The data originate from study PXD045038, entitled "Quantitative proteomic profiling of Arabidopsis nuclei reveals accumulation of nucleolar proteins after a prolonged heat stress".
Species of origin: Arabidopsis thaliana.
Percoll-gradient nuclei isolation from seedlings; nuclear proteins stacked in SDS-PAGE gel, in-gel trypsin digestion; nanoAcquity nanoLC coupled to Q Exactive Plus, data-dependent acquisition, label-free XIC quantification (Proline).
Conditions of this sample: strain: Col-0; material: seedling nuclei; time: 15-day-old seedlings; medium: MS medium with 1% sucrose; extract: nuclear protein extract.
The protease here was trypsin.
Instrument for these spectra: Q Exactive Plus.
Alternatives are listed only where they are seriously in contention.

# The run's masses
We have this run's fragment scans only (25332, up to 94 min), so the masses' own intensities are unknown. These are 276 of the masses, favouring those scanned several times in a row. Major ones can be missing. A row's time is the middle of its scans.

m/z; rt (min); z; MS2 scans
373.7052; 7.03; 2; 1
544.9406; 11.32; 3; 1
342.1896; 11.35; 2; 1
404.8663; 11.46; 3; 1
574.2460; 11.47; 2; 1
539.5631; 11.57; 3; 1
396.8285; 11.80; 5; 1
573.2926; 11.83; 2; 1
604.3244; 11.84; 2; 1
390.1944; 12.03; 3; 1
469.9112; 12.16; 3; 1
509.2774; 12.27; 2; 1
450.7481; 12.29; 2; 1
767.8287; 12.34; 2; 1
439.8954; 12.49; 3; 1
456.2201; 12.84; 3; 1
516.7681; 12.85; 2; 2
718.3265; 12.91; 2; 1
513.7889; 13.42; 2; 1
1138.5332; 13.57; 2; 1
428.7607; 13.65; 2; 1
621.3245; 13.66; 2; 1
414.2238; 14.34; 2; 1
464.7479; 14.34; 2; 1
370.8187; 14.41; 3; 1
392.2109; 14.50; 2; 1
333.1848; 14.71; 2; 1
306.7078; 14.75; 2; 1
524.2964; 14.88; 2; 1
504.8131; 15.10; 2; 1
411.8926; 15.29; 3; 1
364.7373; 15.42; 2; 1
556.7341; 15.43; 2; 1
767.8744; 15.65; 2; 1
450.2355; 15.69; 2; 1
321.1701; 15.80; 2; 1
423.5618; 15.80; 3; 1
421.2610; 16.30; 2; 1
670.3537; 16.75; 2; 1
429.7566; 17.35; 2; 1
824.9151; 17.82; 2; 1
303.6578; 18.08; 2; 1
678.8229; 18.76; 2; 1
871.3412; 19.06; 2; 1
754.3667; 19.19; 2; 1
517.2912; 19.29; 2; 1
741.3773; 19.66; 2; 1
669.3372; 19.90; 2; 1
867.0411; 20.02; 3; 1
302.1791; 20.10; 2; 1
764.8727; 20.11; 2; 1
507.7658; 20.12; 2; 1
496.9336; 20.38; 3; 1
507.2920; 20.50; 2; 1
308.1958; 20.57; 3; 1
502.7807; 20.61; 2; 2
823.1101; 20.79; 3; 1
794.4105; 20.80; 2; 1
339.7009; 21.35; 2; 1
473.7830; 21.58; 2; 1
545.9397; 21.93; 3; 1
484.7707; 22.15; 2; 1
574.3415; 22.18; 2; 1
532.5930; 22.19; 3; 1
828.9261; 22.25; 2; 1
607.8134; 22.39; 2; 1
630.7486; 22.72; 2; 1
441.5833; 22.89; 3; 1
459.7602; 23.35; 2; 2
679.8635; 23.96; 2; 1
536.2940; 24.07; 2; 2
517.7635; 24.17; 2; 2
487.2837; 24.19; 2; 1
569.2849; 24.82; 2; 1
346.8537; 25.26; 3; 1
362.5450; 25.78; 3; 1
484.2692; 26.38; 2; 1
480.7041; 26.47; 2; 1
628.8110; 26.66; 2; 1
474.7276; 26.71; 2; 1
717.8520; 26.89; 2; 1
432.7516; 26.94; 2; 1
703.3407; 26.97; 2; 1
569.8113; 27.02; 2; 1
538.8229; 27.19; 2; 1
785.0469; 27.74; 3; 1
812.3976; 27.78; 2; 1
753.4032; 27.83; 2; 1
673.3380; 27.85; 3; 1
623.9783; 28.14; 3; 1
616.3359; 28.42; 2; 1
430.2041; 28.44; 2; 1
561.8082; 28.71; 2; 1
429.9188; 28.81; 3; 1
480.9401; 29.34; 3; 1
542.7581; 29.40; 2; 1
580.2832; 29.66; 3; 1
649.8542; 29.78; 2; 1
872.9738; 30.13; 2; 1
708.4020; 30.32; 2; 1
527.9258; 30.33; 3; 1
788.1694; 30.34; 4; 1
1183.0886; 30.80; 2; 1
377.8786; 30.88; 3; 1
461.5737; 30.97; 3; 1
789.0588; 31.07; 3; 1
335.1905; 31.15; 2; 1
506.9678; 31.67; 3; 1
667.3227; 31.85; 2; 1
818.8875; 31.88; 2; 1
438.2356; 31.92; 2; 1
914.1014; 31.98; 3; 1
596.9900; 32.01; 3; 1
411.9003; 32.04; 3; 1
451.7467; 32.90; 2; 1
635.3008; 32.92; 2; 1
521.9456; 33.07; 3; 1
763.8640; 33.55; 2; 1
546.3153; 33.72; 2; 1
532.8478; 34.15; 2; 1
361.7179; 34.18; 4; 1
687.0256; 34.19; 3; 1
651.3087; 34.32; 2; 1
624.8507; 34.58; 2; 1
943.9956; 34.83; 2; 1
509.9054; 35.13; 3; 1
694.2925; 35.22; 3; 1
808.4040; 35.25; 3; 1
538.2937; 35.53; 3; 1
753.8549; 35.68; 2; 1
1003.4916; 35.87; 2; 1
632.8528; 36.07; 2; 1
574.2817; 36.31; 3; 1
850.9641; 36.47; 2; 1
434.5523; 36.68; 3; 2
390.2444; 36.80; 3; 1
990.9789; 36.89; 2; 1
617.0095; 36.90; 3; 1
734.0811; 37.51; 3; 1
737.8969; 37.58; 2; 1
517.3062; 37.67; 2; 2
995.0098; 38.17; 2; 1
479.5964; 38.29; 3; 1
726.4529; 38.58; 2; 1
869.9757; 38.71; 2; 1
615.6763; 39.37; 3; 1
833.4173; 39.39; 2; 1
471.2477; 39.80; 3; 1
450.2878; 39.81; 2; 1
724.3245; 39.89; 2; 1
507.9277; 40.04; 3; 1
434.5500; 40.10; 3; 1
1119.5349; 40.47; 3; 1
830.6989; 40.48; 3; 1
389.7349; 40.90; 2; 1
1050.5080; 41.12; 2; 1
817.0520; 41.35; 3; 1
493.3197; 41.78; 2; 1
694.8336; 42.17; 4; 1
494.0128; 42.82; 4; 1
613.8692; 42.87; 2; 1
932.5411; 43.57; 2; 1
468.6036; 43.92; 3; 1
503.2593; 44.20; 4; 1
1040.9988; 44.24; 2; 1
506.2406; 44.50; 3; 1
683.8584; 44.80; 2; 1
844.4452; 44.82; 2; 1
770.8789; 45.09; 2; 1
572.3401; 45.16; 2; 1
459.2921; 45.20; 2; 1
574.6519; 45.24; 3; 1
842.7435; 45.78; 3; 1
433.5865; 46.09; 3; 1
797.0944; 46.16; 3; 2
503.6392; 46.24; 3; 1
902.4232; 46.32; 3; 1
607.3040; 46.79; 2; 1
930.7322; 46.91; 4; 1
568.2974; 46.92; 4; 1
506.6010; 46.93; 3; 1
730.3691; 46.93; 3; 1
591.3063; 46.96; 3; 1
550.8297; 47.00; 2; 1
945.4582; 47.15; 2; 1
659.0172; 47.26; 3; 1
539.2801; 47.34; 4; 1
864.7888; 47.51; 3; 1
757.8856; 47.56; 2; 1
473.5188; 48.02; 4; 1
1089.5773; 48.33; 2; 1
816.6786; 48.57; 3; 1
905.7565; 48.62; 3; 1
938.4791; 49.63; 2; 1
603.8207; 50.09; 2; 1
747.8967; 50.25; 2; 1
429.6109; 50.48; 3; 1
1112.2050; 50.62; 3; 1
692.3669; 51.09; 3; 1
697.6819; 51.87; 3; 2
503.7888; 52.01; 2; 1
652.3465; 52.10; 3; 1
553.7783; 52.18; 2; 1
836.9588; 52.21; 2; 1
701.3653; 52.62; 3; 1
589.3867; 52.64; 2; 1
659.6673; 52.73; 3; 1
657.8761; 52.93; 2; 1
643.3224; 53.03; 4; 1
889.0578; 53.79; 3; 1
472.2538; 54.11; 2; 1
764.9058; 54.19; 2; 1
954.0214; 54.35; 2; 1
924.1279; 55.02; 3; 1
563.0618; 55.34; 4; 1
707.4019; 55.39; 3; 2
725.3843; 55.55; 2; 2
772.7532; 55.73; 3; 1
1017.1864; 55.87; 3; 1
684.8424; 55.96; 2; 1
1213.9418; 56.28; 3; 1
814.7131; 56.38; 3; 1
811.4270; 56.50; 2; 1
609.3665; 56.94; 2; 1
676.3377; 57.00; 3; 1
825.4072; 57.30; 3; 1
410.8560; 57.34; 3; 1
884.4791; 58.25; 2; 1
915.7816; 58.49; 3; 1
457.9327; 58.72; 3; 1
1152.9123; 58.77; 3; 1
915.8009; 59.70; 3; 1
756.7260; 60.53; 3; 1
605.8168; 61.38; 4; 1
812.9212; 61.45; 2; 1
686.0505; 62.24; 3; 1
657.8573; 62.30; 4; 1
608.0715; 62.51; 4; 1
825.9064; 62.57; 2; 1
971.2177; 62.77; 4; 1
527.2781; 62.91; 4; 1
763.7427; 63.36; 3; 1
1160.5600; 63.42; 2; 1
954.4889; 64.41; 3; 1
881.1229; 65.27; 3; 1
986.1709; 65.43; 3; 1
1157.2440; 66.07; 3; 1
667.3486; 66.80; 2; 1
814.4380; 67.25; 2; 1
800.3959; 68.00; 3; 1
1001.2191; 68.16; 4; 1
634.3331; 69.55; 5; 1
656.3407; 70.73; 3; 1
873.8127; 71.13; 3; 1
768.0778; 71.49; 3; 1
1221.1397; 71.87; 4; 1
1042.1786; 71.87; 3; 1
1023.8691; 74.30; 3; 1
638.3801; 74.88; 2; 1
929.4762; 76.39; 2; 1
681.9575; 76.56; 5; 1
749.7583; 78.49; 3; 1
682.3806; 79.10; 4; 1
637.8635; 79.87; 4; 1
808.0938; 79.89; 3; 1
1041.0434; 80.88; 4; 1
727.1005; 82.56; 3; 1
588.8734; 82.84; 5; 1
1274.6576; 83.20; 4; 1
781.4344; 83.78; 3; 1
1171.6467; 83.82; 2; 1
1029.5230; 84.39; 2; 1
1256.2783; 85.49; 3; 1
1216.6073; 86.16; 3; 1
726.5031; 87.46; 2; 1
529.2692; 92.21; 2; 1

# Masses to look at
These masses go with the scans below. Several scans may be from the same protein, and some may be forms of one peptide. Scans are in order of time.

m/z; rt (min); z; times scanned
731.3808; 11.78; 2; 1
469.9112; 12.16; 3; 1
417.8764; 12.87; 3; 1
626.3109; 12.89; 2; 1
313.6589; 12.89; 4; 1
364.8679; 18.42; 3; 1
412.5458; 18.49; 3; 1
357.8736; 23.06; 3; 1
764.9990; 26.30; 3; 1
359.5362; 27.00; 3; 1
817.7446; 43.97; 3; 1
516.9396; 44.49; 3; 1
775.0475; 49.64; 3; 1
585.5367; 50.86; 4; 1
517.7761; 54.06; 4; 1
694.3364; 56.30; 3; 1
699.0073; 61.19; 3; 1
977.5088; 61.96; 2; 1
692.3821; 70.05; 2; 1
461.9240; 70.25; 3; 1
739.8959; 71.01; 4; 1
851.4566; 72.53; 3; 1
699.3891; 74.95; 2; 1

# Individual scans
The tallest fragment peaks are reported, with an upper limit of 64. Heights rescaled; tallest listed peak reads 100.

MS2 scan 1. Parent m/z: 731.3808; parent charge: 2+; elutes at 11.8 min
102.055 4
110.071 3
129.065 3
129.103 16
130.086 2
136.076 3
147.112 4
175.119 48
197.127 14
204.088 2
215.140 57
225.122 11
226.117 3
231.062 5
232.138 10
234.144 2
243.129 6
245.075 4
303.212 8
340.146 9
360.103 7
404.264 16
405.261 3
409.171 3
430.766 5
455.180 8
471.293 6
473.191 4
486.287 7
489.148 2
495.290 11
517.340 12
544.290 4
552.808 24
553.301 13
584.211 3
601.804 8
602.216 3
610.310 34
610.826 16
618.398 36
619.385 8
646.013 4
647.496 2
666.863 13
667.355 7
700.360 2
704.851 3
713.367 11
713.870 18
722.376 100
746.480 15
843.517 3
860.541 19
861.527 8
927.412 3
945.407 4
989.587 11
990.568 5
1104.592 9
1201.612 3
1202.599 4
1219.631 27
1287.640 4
Fragment assignments: {"precursor-H2O++": 722.376, "a2": 215.140, "y1": 175.119, "y5": 618.398, "y10++": 610.310, "y10": 1219.631, "y9++": 552.808, "y7": 860.541, "y3": 404.264, "y6": 746.480, "y11++": 666.863, "y4": 517.340, "y8": 989.587, "b2-H2O": 225.122, "y8++": 495.290, "b3-H2O": 340.146, "y9": 1104.592, "b4-H2O": 455.180, "y10-NH3++": 601.804, "y2": 303.212, "y8-H2O++": 486.287, "int DDE": 360.103, "int DD": 231.062, "y7++": 430.766, "b4": 473.191, "y10-NH3": 1202.599, "b11": 1287.640, "int DE": 245.075, "y9-NH3++": 544.290, "a1": 102.055, "b8": 945.407, "b8-H2O": 927.412, "y10-H2O": 1201.612, "y7-NH3": 843.517, "b5-H2O": 584.211}
Top candidate: EIDDENKTLTKR 99%
Source protein: AT4G23670 protein (At4g23670, Q9SUR0)

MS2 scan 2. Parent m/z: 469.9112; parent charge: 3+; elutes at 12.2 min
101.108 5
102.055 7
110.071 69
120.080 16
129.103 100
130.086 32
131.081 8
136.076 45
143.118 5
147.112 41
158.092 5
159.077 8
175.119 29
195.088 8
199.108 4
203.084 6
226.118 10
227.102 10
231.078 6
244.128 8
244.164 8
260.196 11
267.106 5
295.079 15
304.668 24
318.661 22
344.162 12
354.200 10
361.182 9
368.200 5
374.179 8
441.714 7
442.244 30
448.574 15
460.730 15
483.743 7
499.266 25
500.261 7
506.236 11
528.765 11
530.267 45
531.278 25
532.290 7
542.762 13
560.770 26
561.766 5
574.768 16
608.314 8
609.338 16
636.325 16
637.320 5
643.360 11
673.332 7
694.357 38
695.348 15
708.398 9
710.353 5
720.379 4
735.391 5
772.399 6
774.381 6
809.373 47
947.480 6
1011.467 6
Fragment assignments: {"y1-H2O": 129.103, "Imm-H": 110.071, "y1": 147.112, "y1-NH3": 130.086, "b4": 442.244, "b5": 499.266, "b6++": 318.661, "b6": 636.325, "b10++": 574.768, "y5-CH4SO": 609.338, "precursor-CH4SO+++": 448.574, "y2": 260.196, "b9++": 506.236, "y6-CH4SO": 708.398, "b8++": 441.714, "Imm-E": 102.055, "y5": 673.332, "y8++": 483.743, "y6": 772.399, "b9": 1011.467, "Imm-K": 101.108, "b7++": 368.200, "b7": 735.391}
Top candidate: RGLDGHVM[+15.9949]EHLK 99%
Source protein: AT4G23670 protein (At4g23670, Q9SUR0)

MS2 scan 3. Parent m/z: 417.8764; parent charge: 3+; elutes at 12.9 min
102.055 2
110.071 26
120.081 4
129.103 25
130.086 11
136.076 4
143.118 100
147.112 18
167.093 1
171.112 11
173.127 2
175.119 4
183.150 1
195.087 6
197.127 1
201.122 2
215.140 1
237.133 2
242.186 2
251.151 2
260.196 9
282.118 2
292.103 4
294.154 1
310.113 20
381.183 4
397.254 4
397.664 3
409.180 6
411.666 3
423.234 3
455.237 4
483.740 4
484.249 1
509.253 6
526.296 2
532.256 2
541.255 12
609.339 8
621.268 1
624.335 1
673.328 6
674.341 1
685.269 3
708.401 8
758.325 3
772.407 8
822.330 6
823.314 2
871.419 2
Relative to scan 2, the neutral mass is about 156.10 Da lighter. Shared peaks include that scan's y1, y2, y5 and y8++.
Fragment assignments: {"a2": 143.118, "Imm-H": 110.071, "y1-H2O": 129.103, "int DGH": 310.113, "y1": 147.112, "y9++": 541.255, "y1-NH3": 130.086, "b2": 171.112, "y2": 260.196, "y6-CH4SO": 708.401, "y5": 673.328, "int DGHV": 409.180, "int GH": 195.087, "y8++": 483.740, "y3": 397.254, "y7++": 455.237, "y7-CH4SO++": 423.234, "y4": 526.296, "int HL": 251.151, "int HV": 237.133, "y9-H2O++": 532.256, "Imm-E": 102.055, "y2-H2O": 242.186, "int GH-CO": 167.093, "int GHV": 294.154}
Top candidate: GLDGHVM[+15.9949]EHLK 99%
Source protein: AT4G23670 protein (At4g23670, Q9SUR0)

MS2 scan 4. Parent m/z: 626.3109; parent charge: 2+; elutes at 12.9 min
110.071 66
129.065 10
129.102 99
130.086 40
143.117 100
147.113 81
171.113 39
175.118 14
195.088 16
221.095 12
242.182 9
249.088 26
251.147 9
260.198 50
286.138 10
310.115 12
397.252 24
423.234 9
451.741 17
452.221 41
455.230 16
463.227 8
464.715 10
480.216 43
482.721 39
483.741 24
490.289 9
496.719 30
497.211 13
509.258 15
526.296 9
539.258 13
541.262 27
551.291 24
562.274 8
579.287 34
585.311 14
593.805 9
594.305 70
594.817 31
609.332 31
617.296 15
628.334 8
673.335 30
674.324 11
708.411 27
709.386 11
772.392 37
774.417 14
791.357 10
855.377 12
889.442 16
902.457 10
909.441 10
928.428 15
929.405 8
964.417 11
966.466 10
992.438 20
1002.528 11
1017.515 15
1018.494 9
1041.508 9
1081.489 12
Same neutral mass as scan 3, at another charge and at about the same time. The peaks in common include that scan's y1, y2, y3, y4, y5, y7++, y8++ and y9++.
Fragment assignments: {"a2": 143.117, "y1-H2O": 129.102, "y1": 147.113, "Imm-H": 110.071, "y2": 260.198, "b5": 480.216, "a5": 452.221, "y1-NH3": 130.086, "b2": 171.113, "y6": 772.392, "b6": 579.287, "y5-CH4SO": 609.332, "b9++": 496.719, "y5": 673.335, "y9++": 541.262, "y3": 397.252, "a6": 551.291, "y8++": 483.741, "b9": 992.438, "y8-CH4SO++": 451.741, "y7++": 455.230, "int GH": 195.088, "y9-CH4SO": 1017.515, "precursor-H2O++": 617.296, "y9-CH4SO++": 509.258, "b9-CH4SO": 928.428, "b8": 855.377, "int DGH": 310.115, "y9": 1081.489, "y8": 966.466, "b3": 286.138, "int HL": 251.147, "y7-CH4SO++": 423.234, "y4": 526.296, "b10-CH4SO": 1041.508}
Top candidate: GLDGHVM[+15.9949]EHLK 99%
Source protein: AT4G23670 protein (At4g23670, Q9SUR0)

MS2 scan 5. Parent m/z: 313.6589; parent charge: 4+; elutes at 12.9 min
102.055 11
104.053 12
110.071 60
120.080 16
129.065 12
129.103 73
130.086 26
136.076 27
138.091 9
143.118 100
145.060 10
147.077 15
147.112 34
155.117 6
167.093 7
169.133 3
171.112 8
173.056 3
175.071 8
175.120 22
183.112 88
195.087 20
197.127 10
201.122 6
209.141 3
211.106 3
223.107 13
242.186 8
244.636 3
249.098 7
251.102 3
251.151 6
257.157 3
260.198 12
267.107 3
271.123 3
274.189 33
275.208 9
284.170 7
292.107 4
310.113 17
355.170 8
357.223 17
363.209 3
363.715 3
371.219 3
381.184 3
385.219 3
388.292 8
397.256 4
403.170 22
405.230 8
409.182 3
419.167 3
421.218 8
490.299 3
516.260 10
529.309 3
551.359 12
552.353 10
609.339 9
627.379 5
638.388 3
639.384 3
Same neutral mass as scan 4, in a different charge state and at about the same time. Recurring here: that scan's b2, y1, y2 and y3.
Fragment assignments: {"a2": 143.118, "y1-H2O": 129.103, "Imm-H": 110.071, "y1": 147.112, "y1-NH3": 130.086, "int DGH": 310.113, "Imm-M": 104.053, "y2": 260.198, "Imm-E": 102.055, "y5-CH4SO": 609.339, "y2-H2O": 242.186, "b2": 171.112, "y3": 397.256, "int DGHV": 409.182}
Top candidate: GLDGHVM[+15.9949]EHLK 90%
Source protein: AT4G23670 protein (At4g23670, Q9SUR0)

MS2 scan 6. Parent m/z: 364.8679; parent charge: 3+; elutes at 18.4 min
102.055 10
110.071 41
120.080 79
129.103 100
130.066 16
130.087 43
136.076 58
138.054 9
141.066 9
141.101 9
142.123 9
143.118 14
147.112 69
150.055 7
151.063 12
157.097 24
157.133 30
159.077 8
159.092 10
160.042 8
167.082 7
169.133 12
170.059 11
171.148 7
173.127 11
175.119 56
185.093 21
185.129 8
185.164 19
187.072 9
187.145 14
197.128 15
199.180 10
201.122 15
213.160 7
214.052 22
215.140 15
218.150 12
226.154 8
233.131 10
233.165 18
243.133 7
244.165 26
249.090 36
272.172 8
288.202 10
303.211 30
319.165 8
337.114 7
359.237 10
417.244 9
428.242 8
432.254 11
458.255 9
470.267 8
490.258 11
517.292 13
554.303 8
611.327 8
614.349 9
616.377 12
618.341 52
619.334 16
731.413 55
Fragment assignments: {"y1": 175.119, "y5": 731.413, "y4": 618.341, "y2": 303.211, "b2": 215.140, "b2-H2O": 197.128, "a2": 187.145, "y3": 432.254, "y7++": 490.258, "Imm-E": 102.055, "Imm-W": 159.092, "y7-CH4SO++": 458.255}
Top candidate: ITM[+15.9949]IWEKR 99%
Source protein: AT4G23670 protein (At4g23670, Q9SUR0)

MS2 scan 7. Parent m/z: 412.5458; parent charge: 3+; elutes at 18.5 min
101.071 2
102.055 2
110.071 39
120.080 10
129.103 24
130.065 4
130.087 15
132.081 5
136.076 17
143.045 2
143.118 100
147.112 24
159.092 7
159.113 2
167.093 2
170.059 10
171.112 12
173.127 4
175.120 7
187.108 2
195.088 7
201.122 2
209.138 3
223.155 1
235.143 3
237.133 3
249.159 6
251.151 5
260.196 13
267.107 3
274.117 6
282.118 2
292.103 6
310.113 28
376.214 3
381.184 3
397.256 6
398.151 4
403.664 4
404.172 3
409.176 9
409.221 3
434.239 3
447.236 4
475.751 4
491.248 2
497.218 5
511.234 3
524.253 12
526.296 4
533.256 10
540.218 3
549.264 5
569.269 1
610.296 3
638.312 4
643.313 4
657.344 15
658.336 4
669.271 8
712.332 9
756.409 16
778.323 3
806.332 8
Relative to scan 5, the neutral mass is about 15.99 Da lighter. Shared peaks include scan 5's b2, y1, y2 and y3.
Fragment assignments: {"a2": 143.118, "Imm-H": 110.071, "int DGH": 310.113, "y1-H2O": 129.103, "y1": 147.112, "y6": 756.409, "y5": 657.344, "y1-NH3": 130.087, "y2": 260.196, "y9-H2O++": 524.253, "b2": 171.112, "y9++": 533.256, "int GH": 195.088, "y3": 397.256, "int HVME": 497.218, "int HL": 251.151, "int MEH": 398.151, "y7++": 447.236, "y4": 526.296, "y8++": 475.751, "int HV-CO": 209.138, "int HV": 237.133, "int MEHL": 511.234, "int EH": 267.107, "int GH-CO": 167.093, "Imm-E": 102.055, "int HL-CO": 223.155}
Top candidate: GLDGHVMEHLK 99%
Source protein: AT4G23670 protein (At4g23670, Q9SUR0)

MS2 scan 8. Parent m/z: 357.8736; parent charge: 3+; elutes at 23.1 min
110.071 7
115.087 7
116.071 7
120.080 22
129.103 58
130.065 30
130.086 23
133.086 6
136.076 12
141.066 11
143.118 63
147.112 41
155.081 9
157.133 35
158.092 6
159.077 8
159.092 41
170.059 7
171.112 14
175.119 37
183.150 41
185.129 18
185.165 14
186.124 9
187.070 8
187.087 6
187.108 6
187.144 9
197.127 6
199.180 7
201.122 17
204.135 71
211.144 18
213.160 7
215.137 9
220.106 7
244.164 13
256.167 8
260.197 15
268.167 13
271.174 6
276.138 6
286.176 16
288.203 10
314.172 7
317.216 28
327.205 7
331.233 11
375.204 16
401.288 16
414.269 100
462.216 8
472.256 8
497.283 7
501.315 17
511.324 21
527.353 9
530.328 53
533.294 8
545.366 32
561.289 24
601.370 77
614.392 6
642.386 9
Fragment assignments: {"y4": 414.269, "y2": 204.135, "y1-H2O": 129.103, "y1": 147.112, "Imm-W": 159.092, "y3": 317.216, "b4": 561.289, "y1-NH3": 130.086, "y5": 511.324, "b3": 375.204, "int PIG": 268.167, "y2-H2O": 186.124, "y5++": 256.167, "a4": 533.294, "b4-CH4SO": 497.283, "b2": 276.138, "y2-NH3": 187.108}
Top candidate: M[+15.9949]KVWPPIGK 98%
Source protein: Ribulose bisphosphate carboxylase small subunit 2B, chloroplastic (RBCS-2B, P10797) (or a close relative)

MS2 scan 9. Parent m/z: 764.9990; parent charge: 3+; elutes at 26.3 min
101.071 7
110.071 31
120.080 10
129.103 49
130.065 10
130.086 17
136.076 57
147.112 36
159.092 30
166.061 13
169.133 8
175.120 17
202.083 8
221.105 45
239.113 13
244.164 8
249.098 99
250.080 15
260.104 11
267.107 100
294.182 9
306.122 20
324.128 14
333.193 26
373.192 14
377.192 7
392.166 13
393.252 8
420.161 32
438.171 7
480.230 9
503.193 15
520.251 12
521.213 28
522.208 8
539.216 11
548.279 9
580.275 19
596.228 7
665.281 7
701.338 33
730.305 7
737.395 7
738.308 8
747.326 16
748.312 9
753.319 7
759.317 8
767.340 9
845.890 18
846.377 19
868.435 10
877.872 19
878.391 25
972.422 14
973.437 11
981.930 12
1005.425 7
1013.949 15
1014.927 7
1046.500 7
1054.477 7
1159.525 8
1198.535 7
Fragment assignments: {"b2": 267.107, "b2-H2O": 249.098, "Imm-Y": 136.076, "y1-H2O": 129.103, "y1": 147.112, "b4-H2O": 420.161, "Imm-H": 110.071, "Imm-W": 159.092, "b5-H2O": 521.213, "y2": 333.193, "b3-H2O": 306.122, "y8++": 580.275, "y13++": 877.872, "y1-NH3": 130.086, "y16++": 1013.949, "b3": 324.128, "a2": 239.113, "y16-CH4SO++": 981.930, "b5": 539.216, "y3": 480.230, "y8": 1159.525, "precursor-NH3+++": 759.317, "int GRY": 377.192, "b4": 438.171, "b11++": 596.228, "b12-H2O++": 665.281, "y16-NH3++": 1005.425}
Top candidate: EHGNTPGYYDGRYW[+15.9949]TM[+15.9949]WK 60%
Source protein: Ribulose bisphosphate carboxylase small subunit 2B, chloroplastic (RBCS-2B, P10797) (or a close relative), if the peptide is right

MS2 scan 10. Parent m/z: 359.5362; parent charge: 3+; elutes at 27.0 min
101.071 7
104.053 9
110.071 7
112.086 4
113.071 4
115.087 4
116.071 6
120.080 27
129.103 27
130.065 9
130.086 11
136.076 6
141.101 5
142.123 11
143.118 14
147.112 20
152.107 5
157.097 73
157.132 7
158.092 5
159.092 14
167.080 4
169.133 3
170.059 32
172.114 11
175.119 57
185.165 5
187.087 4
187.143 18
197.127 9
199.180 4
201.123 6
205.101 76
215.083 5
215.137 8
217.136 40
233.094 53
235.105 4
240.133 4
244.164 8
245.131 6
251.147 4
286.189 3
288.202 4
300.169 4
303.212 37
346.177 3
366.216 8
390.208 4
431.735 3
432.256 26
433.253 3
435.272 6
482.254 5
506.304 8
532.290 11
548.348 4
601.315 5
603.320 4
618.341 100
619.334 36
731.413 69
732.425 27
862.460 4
Compared with scan 6, the neutral mass is about 16.00 Da lighter. The peaks in common include scan 6's b2, y1, y2, y3, y4 and y5. Moved by the same mass, divided by the ion's charge: that scan's y7++ to 482.254.
Fragment assignments: {"y4": 618.341, "y5": 731.413, "y1": 175.119, "y2": 303.212, "y3": 432.256, "a2": 187.143, "Imm-W": 159.092, "b2-H2O": 197.127, "Imm-M": 104.053, "y5++": 366.216, "b2": 215.137, "y4-NH3": 601.315, "y7++": 482.254, "y1-NH3": 158.092, "y6": 862.460, "Imm-R-NH3": 112.086, "b3": 346.177, "y6++": 431.735, "y2-NH3": 286.189}
Top candidate: ITMIWEKR 99%
Source protein: AT4G23670 protein (At4g23670, Q9SUR0)

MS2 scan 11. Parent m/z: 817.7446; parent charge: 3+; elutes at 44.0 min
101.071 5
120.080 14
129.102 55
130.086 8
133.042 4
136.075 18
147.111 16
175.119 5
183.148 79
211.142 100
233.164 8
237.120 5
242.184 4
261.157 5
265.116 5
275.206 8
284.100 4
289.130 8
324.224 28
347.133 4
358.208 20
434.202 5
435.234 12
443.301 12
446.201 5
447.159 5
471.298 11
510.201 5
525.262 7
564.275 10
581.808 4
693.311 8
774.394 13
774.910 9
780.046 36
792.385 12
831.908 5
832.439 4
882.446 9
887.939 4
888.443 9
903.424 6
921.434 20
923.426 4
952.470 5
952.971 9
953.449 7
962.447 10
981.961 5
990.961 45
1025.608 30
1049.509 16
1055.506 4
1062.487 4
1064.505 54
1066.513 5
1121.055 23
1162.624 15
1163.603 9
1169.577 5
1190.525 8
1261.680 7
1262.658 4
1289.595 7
Fragment assignments: {"b2": 211.142, "a2": 183.148, "y1-H2O": 129.102, "y18++": 1064.505, "y17++": 990.961, "y20+++": 780.046, "b3": 324.224, "y19++": 1121.055, "y7": 921.434, "int PLF": 358.208, "y1": 147.111, "y8": 1049.509, "y9": 1162.624, "Imm-F": 120.080, "y13++": 774.394, "y3": 435.234, "a4": 443.301, "y6": 792.385, "b4": 471.298, "y4": 564.275, "y16++": 962.447, "y15++": 882.446, "y5": 693.311, "int LF-CO": 233.164, "y2": 275.206, "int C[+57.0215]K": 289.130, "b11": 1190.525, "y1-NH3": 130.086, "y8++": 525.262, "y16-H2O++": 953.449, "y10": 1261.680, "b12": 1289.595, "y7-H2O": 903.424, "y20++": 1169.577, "y17-H2O++": 981.961, "y14++": 831.908, "Imm-Q": 101.071, "int LF": 261.157, "y18-H2O++": 1055.506, "y9++": 581.808, "Imm-C(cam)": 133.042, "int LK": 242.184, "b10": 1062.487}
Top candidate: LPLFGC[+57.0215]TDSAQVLKEVEEC[+57.0215]KK 99%
Source protein: Ribulose bisphosphate carboxylase small subunit 2B, chloroplastic (RBCS-2B, P10797) (or a close relative)

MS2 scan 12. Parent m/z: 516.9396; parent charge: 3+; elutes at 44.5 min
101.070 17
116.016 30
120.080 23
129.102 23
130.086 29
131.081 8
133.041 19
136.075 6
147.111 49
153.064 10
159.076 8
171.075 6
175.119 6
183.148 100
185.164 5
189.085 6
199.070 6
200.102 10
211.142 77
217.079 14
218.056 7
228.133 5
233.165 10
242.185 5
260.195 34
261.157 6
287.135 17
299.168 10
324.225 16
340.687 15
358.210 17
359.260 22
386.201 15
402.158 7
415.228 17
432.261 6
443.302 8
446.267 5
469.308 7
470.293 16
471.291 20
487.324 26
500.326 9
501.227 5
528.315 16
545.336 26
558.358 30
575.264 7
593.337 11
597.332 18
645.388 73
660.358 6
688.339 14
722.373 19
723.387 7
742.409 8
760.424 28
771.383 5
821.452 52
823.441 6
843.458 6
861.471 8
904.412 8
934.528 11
Against scan 11, the neutral mass is about 902.41 Da lighter. The peaks in common include scan 11's b2, b3, b4 and y1. Moved by the same mass: scan 11's y10 to 359.260 (y3 here).
Fragment assignments: {"a2": 183.148, "b2": 211.142, "y6": 645.388, "y1": 147.111, "y2": 260.195, "y5": 558.358, "y1-NH3": 130.086, "y7": 760.424, "y4": 487.324, "y1-H2O": 129.102, "Imm-F": 120.080, "y3": 359.260, "b4": 471.291, "Imm-C(cam)": 133.041, "Imm-Q": 101.070, "int PLFG": 415.228, "int PLF": 358.210, "b3": 324.225, "y4-NH3": 470.293, "b5": 528.315, "int SAQV": 386.201, "int TD": 217.079, "b6": 688.339, "int AQ": 200.102, "int LF-CO": 233.165, "int AQV": 299.168, "int SA-CO": 131.081, "int SA": 159.076, "b8": 904.412, "y8": 861.471, "y7-H2O": 742.409, "int PLFGC[+57.0215]": 575.264, "y4-H2O": 469.308, "int GC[+57.0215]": 218.056, "int DSAQ": 402.158, "y8-H2O": 843.458, "int LF": 261.157, "int TD-CO": 189.085, "int TD-H2O": 199.070, "y2-H2O": 242.185, "int QV": 228.133, "b7-H2O": 771.383}
Top candidate: LPLFGC[+57.0215]TDSAQVLK 98%
Source protein: Ribulose bisphosphate carboxylase small subunit 2B, chloroplastic (RBCS-2B, P10797) (or a close relative)

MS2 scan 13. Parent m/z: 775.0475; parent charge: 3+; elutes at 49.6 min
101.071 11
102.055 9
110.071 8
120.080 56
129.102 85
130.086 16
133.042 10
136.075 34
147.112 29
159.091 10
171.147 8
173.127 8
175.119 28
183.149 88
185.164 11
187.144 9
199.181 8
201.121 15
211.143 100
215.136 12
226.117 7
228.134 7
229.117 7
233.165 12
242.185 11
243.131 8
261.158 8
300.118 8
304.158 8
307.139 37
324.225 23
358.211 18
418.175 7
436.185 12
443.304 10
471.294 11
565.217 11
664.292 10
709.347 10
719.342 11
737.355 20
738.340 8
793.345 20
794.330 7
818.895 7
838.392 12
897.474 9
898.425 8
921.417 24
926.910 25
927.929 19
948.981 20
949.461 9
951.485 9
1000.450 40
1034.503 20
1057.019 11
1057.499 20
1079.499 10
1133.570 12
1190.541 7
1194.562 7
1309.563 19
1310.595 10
Against scan 11, the neutral mass is about 128.09 Da lighter. Recurring here: scan 11's b2, b3, b4, b11 and y1. Moved by the same mass: that scan's y3 to 307.139 (y2 here), y4 to 436.185 (y3 here), y5 to 565.217 (y4 here), y6 to 664.292 (y5 here), y7 to 793.345 (y6 here).
Fragment assignments: {"b2": 211.143, "a2": 183.149, "y1-H2O": 129.102, "Imm-F": 120.080, "y17++": 1000.450, "y2": 307.139, "y1": 147.112, "y16++": 926.910, "y7": 921.417, "b3": 324.225, "y6": 793.345, "y8": 1034.503, "int PLF": 358.211, "y1-NH3": 130.086, "int EV-CO": 201.121, "y9": 1133.570, "int LF-CO": 233.165, "y3": 436.185, "Imm-Q": 101.071, "y18++": 1057.019, "int LK": 242.185, "b4": 471.294, "y4": 565.217, "Imm-C(cam)": 133.042, "y5": 664.292, "Imm-E": 102.055, "int LF": 261.158, "y15++": 898.425, "y3-H2O": 418.175, "int EV": 229.117, "b11": 1190.541, "int QV": 228.134}
Top candidate: LPLFGC[+57.0215]TDSAQVLKEVEEC[+57.0215]K 99%
Source protein: Ribulose bisphosphate carboxylase small subunit 2B, chloroplastic (RBCS-2B, P10797) (or a close relative)

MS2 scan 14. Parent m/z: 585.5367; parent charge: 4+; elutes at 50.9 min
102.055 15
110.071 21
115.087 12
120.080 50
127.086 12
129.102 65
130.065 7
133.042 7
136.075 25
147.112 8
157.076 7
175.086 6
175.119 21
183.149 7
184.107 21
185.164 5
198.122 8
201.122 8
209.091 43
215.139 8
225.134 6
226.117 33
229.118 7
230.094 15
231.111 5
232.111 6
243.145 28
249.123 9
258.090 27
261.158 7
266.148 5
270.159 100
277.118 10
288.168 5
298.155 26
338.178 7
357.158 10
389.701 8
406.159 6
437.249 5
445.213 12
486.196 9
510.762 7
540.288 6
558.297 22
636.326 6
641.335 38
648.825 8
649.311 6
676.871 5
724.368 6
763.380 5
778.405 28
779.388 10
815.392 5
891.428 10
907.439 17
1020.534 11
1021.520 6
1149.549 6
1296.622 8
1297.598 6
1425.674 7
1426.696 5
Fragment assignments: {"Imm-F": 120.080, "y5": 641.335, "b2-NH3": 226.117, "y6": 778.405, "b2": 243.145, "int PC[+57.0215]": 258.090, "Imm-Y": 136.075, "b4": 558.297, "Imm-H": 110.071, "y1": 175.119, "y7": 907.439, "int PC[+57.0215]-CO": 230.094, "Imm-E": 102.055, "b3": 445.213, "y8": 1020.534, "int EF": 277.118, "int PC[+57.0215]V": 357.158, "y14++": 891.428, "int EF-CO": 249.123, "int PC[+57.0215]VE": 486.196, "int VE-CO": 201.122, "y6++": 389.701, "y10++": 648.825, "y10": 1296.622, "int VE": 229.118, "Imm-C(cam)": 133.042, "y2": 338.178, "y11": 1425.674, "y8++": 510.762, "b2-H2O": 225.134, "int EFE": 406.159, "y9": 1149.549, "b4-H2O": 540.288, "b6": 815.392, "y3": 437.249}
Top candidate: NKW[+15.9949]IPC[+57.0215]VEFELEHGFVYR 75%
Source protein: Ribulose bisphosphate carboxylase small subunit 2B, chloroplastic (RBCS-2B, P10797) (or a close relative), if the peptide is right

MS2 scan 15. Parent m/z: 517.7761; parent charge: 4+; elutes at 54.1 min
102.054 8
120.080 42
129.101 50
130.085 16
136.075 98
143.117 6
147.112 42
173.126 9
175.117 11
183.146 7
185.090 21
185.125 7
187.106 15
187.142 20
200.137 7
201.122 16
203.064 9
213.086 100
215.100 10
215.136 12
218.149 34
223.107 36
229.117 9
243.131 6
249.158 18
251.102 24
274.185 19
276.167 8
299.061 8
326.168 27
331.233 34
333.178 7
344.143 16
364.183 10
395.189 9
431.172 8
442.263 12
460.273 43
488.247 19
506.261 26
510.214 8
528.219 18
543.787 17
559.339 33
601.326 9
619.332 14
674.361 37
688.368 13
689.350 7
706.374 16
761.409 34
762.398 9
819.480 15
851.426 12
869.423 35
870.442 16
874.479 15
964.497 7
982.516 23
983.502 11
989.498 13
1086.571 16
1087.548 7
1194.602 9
Fragment assignments: {"int PD": 213.086, "Imm-Y": 136.075, "y1-H2O": 129.101, "y4": 460.273, "y1": 147.112, "Imm-F": 120.080, "y6": 674.361, "int SY-CO": 223.107, "b15++": 869.423, "y7": 761.409, "y2": 218.149, "y3": 331.233, "y5": 559.339, "int LPD": 326.168, "b4": 506.261, "int SY": 251.102, "b8": 982.516, "int PD-CO": 185.090, "int TL-CO": 187.142, "b4-H2O": 488.247, "y10++": 543.787, "y1-NH3": 130.085, "y2-NH3": 201.122, "b6": 706.374, "int DVE": 344.143, "y10": 1086.571, "y8": 874.479, "int DV-CO": 187.106, "b5": 619.332, "y9": 989.498, "b6-H2O": 688.368, "y4-H2O": 442.263, "b7-H2O": 851.426, "int TL": 215.136, "int LSY": 364.183, "int DV": 215.100, "b5-H2O": 601.326, "b10": 1194.602, "int SD": 203.064, "int DL": 229.117, "Imm-E": 102.054, "b2": 276.167, "int DLSD": 431.172, "b8-H2O": 964.497, "int LA": 185.125, "b6-NH3": 689.350, "y2-H2O": 200.137, "int EL": 243.131}
Top candidate: KFETLSYLPDLSDVELAK 99%
Source protein: Ribulose bisphosphate carboxylase small subunit 2B, chloroplastic (RBCS-2B, P10797) (or a close relative)

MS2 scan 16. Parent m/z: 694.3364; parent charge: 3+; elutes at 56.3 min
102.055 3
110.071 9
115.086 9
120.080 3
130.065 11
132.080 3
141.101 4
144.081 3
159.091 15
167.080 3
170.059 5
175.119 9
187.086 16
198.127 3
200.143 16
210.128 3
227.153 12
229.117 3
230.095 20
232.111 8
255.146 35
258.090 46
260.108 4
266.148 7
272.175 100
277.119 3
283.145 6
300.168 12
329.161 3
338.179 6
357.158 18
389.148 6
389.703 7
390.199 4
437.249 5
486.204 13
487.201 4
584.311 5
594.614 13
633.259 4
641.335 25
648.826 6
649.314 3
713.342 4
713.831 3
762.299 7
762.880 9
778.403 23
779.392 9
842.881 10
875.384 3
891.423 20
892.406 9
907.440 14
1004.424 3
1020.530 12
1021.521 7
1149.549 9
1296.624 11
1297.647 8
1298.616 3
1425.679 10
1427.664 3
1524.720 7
Fragment assignments: {"a2": 272.175, "int PC[+57.0215]": 258.090, "y5": 641.335, "y6": 778.403, "y14++": 891.423, "int PC[+57.0215]-CO": 230.095, "int PC[+57.0215]V": 357.158, "Imm-W": 159.091, "y7": 907.440, "int PC[+57.0215]VE": 486.204, "y14+++": 594.614, "b2": 300.168, "y8": 1020.530, "y10": 1296.624, "y11": 1425.679, "y13++": 842.881, "Imm-H": 110.071, "y9": 1149.549, "y1": 175.119, "y12++": 762.880, "int C[+57.0215]V-CO": 232.111, "y12": 1524.720, "y6++": 389.703, "y2": 338.179, "int C[+57.0215]VE": 389.148, "y10++": 648.826, "y3": 437.249, "y4": 584.311, "y11++": 713.342, "int C[+57.0215]V": 260.108, "int FEL": 390.199, "Imm-F": 120.080, "int EF": 277.119, "Imm-E": 102.055, "int VE": 229.117}
Top candidate: WIPC[+57.0215]VEFELEHGFVYR 99%
Source protein: Ribulose bisphosphate carboxylase small subunit 2B, chloroplastic (RBCS-2B, P10797) (or a close relative)

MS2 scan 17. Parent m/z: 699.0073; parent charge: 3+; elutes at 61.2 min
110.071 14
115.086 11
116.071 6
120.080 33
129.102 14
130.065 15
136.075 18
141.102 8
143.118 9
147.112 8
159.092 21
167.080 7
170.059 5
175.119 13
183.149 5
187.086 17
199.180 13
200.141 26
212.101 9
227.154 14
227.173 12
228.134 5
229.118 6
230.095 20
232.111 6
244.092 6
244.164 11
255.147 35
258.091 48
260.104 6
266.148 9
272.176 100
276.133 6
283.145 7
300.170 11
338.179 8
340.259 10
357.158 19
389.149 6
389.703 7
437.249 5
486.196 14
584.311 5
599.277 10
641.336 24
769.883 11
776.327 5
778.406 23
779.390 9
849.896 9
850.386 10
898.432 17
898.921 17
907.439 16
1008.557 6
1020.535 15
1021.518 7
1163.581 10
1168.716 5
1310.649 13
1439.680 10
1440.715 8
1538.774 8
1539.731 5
Relative to scan 16, this peptide measures about 14.01 Da heavier. The peaks in common include scan 16's y2, y3, y4, y5, y6, y6++, y7 and y8. Shifted by that mass, divided by the ion's charge: that scan's y9 to 1163.581, y10 to 1310.649, y11 to 1439.680, y12++ to 769.883, y13++ to 849.896.
Fragment assignments: {"a2": 272.176, "int PC[+57.0215]": 258.091, "Imm-F": 120.080, "y5": 641.336, "y6": 778.406, "Imm-W": 159.092, "int PC[+57.0215]-CO": 230.095, "int PC[+57.0215]V": 357.158, "Imm-Y": 136.075, "y14++": 898.432, "y7": 907.439, "y8": 1020.535, "Imm-H": 110.071, "y1": 175.119, "y10": 1310.649, "b2": 300.170, "y12++": 769.883, "y11": 1439.680, "y9": 1163.581, "y13++": 849.896, "y2": 338.179, "y12": 1538.774, "y6++": 389.703, "int C[+57.0215]V-CO": 232.111, "int C[+57.0215]VE": 389.149, "int C[+57.0215]V": 260.104, "int VE": 229.118, "y3": 437.249, "y4": 584.311, "int PC[+57.0215]VEFE[+14.0157]": 776.327}
Top candidate: WIPC[+57.0215]VEFE[+14.0157]LEHGFVYR 90%
Source protein: Ribulose bisphosphate carboxylase small subunit 2B, chloroplastic (RBCS-2B, P10797) (or a close relative)

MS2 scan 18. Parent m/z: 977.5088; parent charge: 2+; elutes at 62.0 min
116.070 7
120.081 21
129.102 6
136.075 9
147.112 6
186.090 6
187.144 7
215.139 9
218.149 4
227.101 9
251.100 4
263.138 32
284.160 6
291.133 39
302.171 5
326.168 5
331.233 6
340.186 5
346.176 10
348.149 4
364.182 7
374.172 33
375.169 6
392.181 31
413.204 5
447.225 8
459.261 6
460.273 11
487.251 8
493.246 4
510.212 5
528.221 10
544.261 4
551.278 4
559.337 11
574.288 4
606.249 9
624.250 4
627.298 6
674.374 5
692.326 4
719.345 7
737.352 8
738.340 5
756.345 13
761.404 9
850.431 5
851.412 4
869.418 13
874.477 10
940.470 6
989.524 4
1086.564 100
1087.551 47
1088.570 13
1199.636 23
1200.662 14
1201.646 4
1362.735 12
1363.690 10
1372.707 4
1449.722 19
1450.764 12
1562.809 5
Relative to scan 15, this peptide measures about 114.07 Da lighter. Shared peaks include that scan's y2, y3, y4, y5, y6, y7, y8 and y10. Shifted by that mass: scan 15's b4 to 392.181 (b3 here).
Fragment assignments: {"y10": 1086.564, "b2": 291.133, "b3-H2O": 374.172, "a2": 263.138, "b3": 392.181, "y11": 1199.636, "Imm-F": 120.081, "y13": 1449.722, "y12": 1362.735, "y4": 460.273, "y5": 559.337, "y8": 874.477, "y7": 761.404, "Imm-Y": 136.075, "int TL": 215.139, "b6-H2O": 737.352, "b4-H2O": 487.251, "a3": 364.182, "int TL-CO": 187.144, "y1": 147.112, "y1-H2O": 129.102, "y3": 331.233, "int PDLSDV": 627.298, "int TLS-H2O": 284.160, "int LPD": 326.168, "int TLS": 302.171, "y14": 1562.809, "b7-H2O": 850.431, "int PDLS": 413.204, "y6": 674.374, "b5-H2O": 574.288, "int SY": 251.100, "y2": 218.149, "y9": 989.524}
Top candidate: FE[+14.0157]TLSYLPDLSDVELAK 90%
Source protein: Ribulose bisphosphate carboxylase small subunit 2B, chloroplastic (RBCS-2B, P10797) (or a close relative)

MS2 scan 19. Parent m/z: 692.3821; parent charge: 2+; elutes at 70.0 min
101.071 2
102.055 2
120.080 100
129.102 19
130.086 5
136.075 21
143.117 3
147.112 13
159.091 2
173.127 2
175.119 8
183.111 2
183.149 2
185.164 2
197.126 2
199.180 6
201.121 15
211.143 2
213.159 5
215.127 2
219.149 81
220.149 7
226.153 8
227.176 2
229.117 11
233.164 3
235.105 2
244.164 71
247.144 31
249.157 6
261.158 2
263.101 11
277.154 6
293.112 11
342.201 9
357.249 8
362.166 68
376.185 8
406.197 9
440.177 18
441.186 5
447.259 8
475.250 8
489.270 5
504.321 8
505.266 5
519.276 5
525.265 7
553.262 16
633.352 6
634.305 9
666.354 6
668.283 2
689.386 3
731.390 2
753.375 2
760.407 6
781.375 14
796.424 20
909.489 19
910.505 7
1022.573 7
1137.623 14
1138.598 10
Fragment assignments: {"Imm-F": 120.080, "a2": 219.149, "y2": 244.164, "b3": 362.166, "b2": 247.144, "Imm-Y": 136.075, "y6": 796.424, "y1-H2O": 129.102, "y7": 909.489, "int YEF": 440.177, "int IYEF": 553.262, "int DI-CO": 201.121, "y9": 1137.623, "y1": 147.112, "int YE": 293.112, "int FD": 263.101, "int DI": 229.117, "int IYE": 406.197, "int DII": 342.201, "y3": 357.249, "a4": 447.259, "y4": 504.321, "y2-H2O": 226.153, "int FDI": 376.185, "b4": 475.250, "y8": 1022.573, "y5": 633.352, "int II-CO": 199.180, "int IY-CO": 249.157, "int IY": 277.154, "y1-NH3": 130.086, "int DIIY": 505.266, "int FDII": 489.270, "int IIYE": 519.276, "int FI-CO": 233.164, "int II": 227.176, "int FD-CO": 235.105, "int IP": 211.143, "int FI": 261.158, "int IP-CO": 183.149, "Imm-E": 102.055}
Top candidate: VFDIIYEFIPK 99%
Source protein: AT4G23670 protein (At4g23670, Q9SUR0)

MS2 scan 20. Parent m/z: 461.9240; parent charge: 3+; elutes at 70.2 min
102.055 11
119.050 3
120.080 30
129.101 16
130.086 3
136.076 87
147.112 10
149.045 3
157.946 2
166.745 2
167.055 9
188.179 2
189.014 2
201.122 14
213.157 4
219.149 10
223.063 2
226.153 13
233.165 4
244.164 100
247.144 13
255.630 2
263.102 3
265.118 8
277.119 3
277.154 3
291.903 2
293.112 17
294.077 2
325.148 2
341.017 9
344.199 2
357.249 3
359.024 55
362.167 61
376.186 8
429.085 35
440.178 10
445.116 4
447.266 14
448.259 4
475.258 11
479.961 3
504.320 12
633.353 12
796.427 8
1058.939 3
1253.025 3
The same neutral mass as scan 19, at another charge and at about the same time. Shared peaks include that scan's b3, b4, y1, y2, y3, y4, y5 and y6.
Fragment assignments: {"y2": 244.164, "Imm-Y": 136.076, "b3": 362.167, "Imm-F": 120.080, "int YE": 293.112, "y1-H2O": 129.101, "y2-H2O": 226.153, "b2": 247.144, "y4": 504.320, "y5": 633.353, "Imm-E": 102.055, "b4": 475.258, "a2": 219.149, "y1": 147.112, "int YEF": 440.178, "int YE-CO": 265.118, "int FDI": 376.186, "y6": 796.427, "int EF": 277.119, "y3": 357.249, "y1-NH3": 130.086, "int FD": 263.102, "int IY": 277.154}
Top candidate: VFDIIYEFIPK 99%
Source protein: AT4G23670 protein (At4g23670, Q9SUR0)

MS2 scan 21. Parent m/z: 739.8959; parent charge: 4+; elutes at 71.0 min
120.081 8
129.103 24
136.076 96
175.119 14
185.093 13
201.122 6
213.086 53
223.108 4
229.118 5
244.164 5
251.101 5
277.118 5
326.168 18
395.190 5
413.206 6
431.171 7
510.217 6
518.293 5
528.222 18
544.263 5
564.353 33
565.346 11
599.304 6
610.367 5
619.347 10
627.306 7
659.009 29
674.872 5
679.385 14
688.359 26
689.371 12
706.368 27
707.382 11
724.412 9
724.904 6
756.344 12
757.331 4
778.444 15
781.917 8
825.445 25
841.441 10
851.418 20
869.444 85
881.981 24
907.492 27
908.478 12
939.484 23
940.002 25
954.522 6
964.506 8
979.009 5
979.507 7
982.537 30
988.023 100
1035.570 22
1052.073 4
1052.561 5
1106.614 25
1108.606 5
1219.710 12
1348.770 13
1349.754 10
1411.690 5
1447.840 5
Against scan 15, this peptide measures about 888.48 Da heavier. Shared peaks include scan 15's b5, b6 and b8. Shifted by that mass: that scan's y1 to 1035.570 (y8 here), y2 to 1106.614 (y9 here), y3 to 1219.710 (y10 here), y4 to 1348.770 (y11 here), y5 to 1447.840 (y12 here).
Fragment assignments: {"y17++": 988.023, "Imm-Y": 136.076, "b7": 869.444, "int PD": 213.086, "y4": 564.353, "b8": 982.537, "y17+++": 659.009, "y7": 907.492, "b6": 706.368, "b6-H2O": 688.359, "y14++": 825.445, "y9": 1106.614, "y15++": 881.981, "y16++": 939.484, "y8": 1035.570, "b7-H2O": 851.418, "y6": 778.444, "y1": 175.119, "y5": 679.385, "int PD-CO": 185.093, "y11": 1348.770, "y10": 1219.710, "b5": 619.347, "a7": 841.441, "y12++": 724.412, "Imm-F": 120.081, "y13++": 781.917, "b8-H2O": 964.506, "y17-NH3++": 979.507, "int LS": 201.122, "int PDLS": 413.206, "int DL": 229.118, "int SY": 251.101, "int FE": 277.118, "y12": 1447.840, "y8++": 518.293, "y11++": 674.872, "y10++": 610.367, "y17-H2O++": 979.009, "int SY-CO": 223.108}
Top candidate: KFETLSYLPDLSDVELAKEVDYLLR 99%
Source protein: Ribulose bisphosphate carboxylase small subunit 2B, chloroplastic (RBCS-2B, P10797) (or a close relative)

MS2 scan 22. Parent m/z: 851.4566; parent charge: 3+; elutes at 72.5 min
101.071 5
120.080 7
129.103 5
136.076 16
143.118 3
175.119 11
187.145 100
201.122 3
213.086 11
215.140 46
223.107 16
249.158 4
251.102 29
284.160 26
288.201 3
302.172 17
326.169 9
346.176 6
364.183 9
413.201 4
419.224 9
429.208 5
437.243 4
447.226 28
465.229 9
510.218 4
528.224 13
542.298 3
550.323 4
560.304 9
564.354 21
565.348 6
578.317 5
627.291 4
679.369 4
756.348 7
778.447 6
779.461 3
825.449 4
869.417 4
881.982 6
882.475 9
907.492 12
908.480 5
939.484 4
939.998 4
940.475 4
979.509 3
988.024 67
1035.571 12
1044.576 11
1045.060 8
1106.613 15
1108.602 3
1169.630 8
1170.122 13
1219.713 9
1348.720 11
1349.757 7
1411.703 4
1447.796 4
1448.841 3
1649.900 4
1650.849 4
Compared with scan 21, the neutral mass is about 404.21 Da lighter. Recurring here: scan 21's y7, y8, y9, y10, y14++, y15++, y16++ and y17++. Shifted by that mass: that scan's b5 to 215.140 (b2 here), b7 to 465.229 (b4 here), b8 to 578.317 (b5 here).
Fragment assignments: {"a2": 187.145, "y17++": 988.024, "b2": 215.140, "int SY": 251.102, "b4-H2O": 447.226, "b3-H2O": 284.160, "y4": 564.354, "b3": 302.172, "int SY-CO": 223.107, "Imm-Y": 136.076, "y9": 1106.613, "y20++ isotope": 1170.122, "y7": 907.492, "y8": 1035.571, "int PD": 213.086, "y1": 175.119, "y18++": 1044.576, "y10": 1219.713, "b4": 465.229, "int LPD": 326.169, "b5-H2O": 560.304, "y20++": 1169.630, "y15++": 881.982, "y6": 778.447, "b5": 578.317, "y16++": 939.484, "y5": 679.369, "y14++": 825.449, "a5": 550.323, "a4": 437.243, "y12": 1447.796, "int PDLS": 413.201, "y14": 1649.900, "int LS": 201.122, "y17-NH3++": 979.509, "y2": 288.201}
Top candidate: TLSYLPDLSDVELAKEVDYLLR 99%
Source protein: Ribulose bisphosphate carboxylase small subunit 2B, chloroplastic (RBCS-2B, P10797) (or a close relative)

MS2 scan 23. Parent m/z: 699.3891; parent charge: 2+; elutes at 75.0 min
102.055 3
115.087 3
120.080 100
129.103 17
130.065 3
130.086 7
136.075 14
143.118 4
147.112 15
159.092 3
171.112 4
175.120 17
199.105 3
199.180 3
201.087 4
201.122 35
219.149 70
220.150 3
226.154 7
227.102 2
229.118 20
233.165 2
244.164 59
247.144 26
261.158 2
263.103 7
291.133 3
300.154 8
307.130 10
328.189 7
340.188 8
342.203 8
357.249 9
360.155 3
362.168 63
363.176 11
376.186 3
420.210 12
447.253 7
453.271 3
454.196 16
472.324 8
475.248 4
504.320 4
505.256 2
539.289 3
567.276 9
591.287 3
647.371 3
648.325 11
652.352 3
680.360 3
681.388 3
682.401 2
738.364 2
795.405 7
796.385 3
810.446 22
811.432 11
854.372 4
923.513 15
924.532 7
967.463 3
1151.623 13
Against scan 20, the neutral mass is about 14.01 Da heavier. The peaks in common include scan 20's b2, b3, b4, y1, y2, y3 and y4. Moved by the same mass: scan 20's y5 to 647.371, y6 to 810.446.
Fragment assignments: {"Imm-F": 120.080, "a2": 219.149, "b3": 362.168, "y2": 244.164, "int DI-CO": 201.122, "b2": 247.144, "y6": 810.446, "int DI": 229.118, "y1-H2O": 129.103, "int YE[+14.0157]F": 454.196, "y7": 923.513, "y1": 147.112, "Imm-Y": 136.075, "y9": 1151.623, "int IYE[+14.0157]": 420.210, "int YE[+14.0157]": 307.130, "y3": 357.249, "int IYE[+14.0157]F": 567.276, "int DII": 342.203, "int FD": 263.103, "y1-NH3": 130.086, "y2-H2O": 226.154, "y4": 504.320, "b4": 475.248, "y5": 647.371, "int FDI": 376.186, "int E[+14.0157]F": 291.133, "int FI": 261.158, "int FI-CO": 233.165}
Top candidate: VFDIIYE[+14.0157]FIPK 90%
Source protein: AT4G23670 protein (At4g23670, Q9SUR0)

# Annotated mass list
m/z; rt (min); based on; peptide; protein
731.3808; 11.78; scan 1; EIDDENKTLTKR; AT4G23670 protein (Q9SUR0)
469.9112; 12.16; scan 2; RGLDGHVM[+15.9949]EHLK; AT4G23670 protein (Q9SUR0)
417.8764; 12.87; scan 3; GLDGHVM[+15.9949]EHLK; AT4G23670 protein (Q9SUR0)
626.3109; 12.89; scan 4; GLDGHVM[+15.9949]EHLK; AT4G23670 protein (Q9SUR0)
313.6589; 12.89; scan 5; GLDGHVM[+15.9949]EHLK; AT4G23670 protein (Q9SUR0)
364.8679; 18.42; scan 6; ITM[+15.9949]IWEKR; AT4G23670 protein (Q9SUR0)
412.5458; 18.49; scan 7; GLDGHVMEHLK; AT4G23670 protein (Q9SUR0)
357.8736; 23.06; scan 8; M[+15.9949]KVWPPIGK; RBCS-2B (or a close relative)
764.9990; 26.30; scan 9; EHGNTPGYYDGRYW[+15.9949]TM[+15.9949]WK (uncertain); RBCS-2B (or a close relative), if the peptide is right
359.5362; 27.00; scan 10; ITMIWEKR; AT4G23670 protein (Q9SUR0)
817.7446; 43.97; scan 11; LPLFGC[+57.0215]TDSAQVLKEVEEC[+57.0215]KK; RBCS-2B (or a close relative)
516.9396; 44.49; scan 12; LPLFGC[+57.0215]TDSAQVLK; RBCS-2B (or a close relative)
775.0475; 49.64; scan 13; LPLFGC[+57.0215]TDSAQVLKEVEEC[+57.0215]K; RBCS-2B (or a close relative)
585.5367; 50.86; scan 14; NKW[+15.9949]IPC[+57.0215]VEFELEHGFVYR (uncertain); RBCS-2B (or a close relative), if the peptide is right
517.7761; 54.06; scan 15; KFETLSYLPDLSDVELAK; RBCS-2B (or a close relative)
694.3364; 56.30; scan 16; WIPC[+57.0215]VEFELEHGFVYR; RBCS-2B (or a close relative)
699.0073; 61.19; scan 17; WIPC[+57.0215]VEFE[+14.0157]LEHGFVYR; RBCS-2B (or a close relative)
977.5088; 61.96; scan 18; FE[+14.0157]TLSYLPDLSDVELAK; RBCS-2B (or a close relative)
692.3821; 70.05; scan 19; VFDIIYEFIPK; AT4G23670 protein (Q9SUR0)
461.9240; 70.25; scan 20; VFDIIYEFIPK; AT4G23670 protein (Q9SUR0)
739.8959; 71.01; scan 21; KFETLSYLPDLSDVELAKEVDYLLR; RBCS-2B (or a close relative)
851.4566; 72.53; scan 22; TLSYLPDLSDVELAKEVDYLLR; RBCS-2B (or a close relative)
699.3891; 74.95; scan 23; VFDIIYE[+14.0157]FIPK; AT4G23670 protein (Q9SUR0)

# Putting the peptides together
- Scans 1, 2, 3, 4, 5, 6, 7, 10, 19, 20 and 23: 5 peptides of AT4G23670 protein (At4g23670, Q9SUR0). These scans cover residues 74-107 and 116-123 of its 151 residues.
- Scans 8, 11, 12, 13, 15, 16, 17, 18, 21 and 22: 9 peptides of Ribulose bisphosphate carboxylase small subunit 2B, chloroplastic (RBCS-2B, P10797). These scans cover residues 56-64, 66-90, 93-108 and 127-147 of its 181 residues. Each could also come from a close relative. Scans 9 and 14 may belong here too.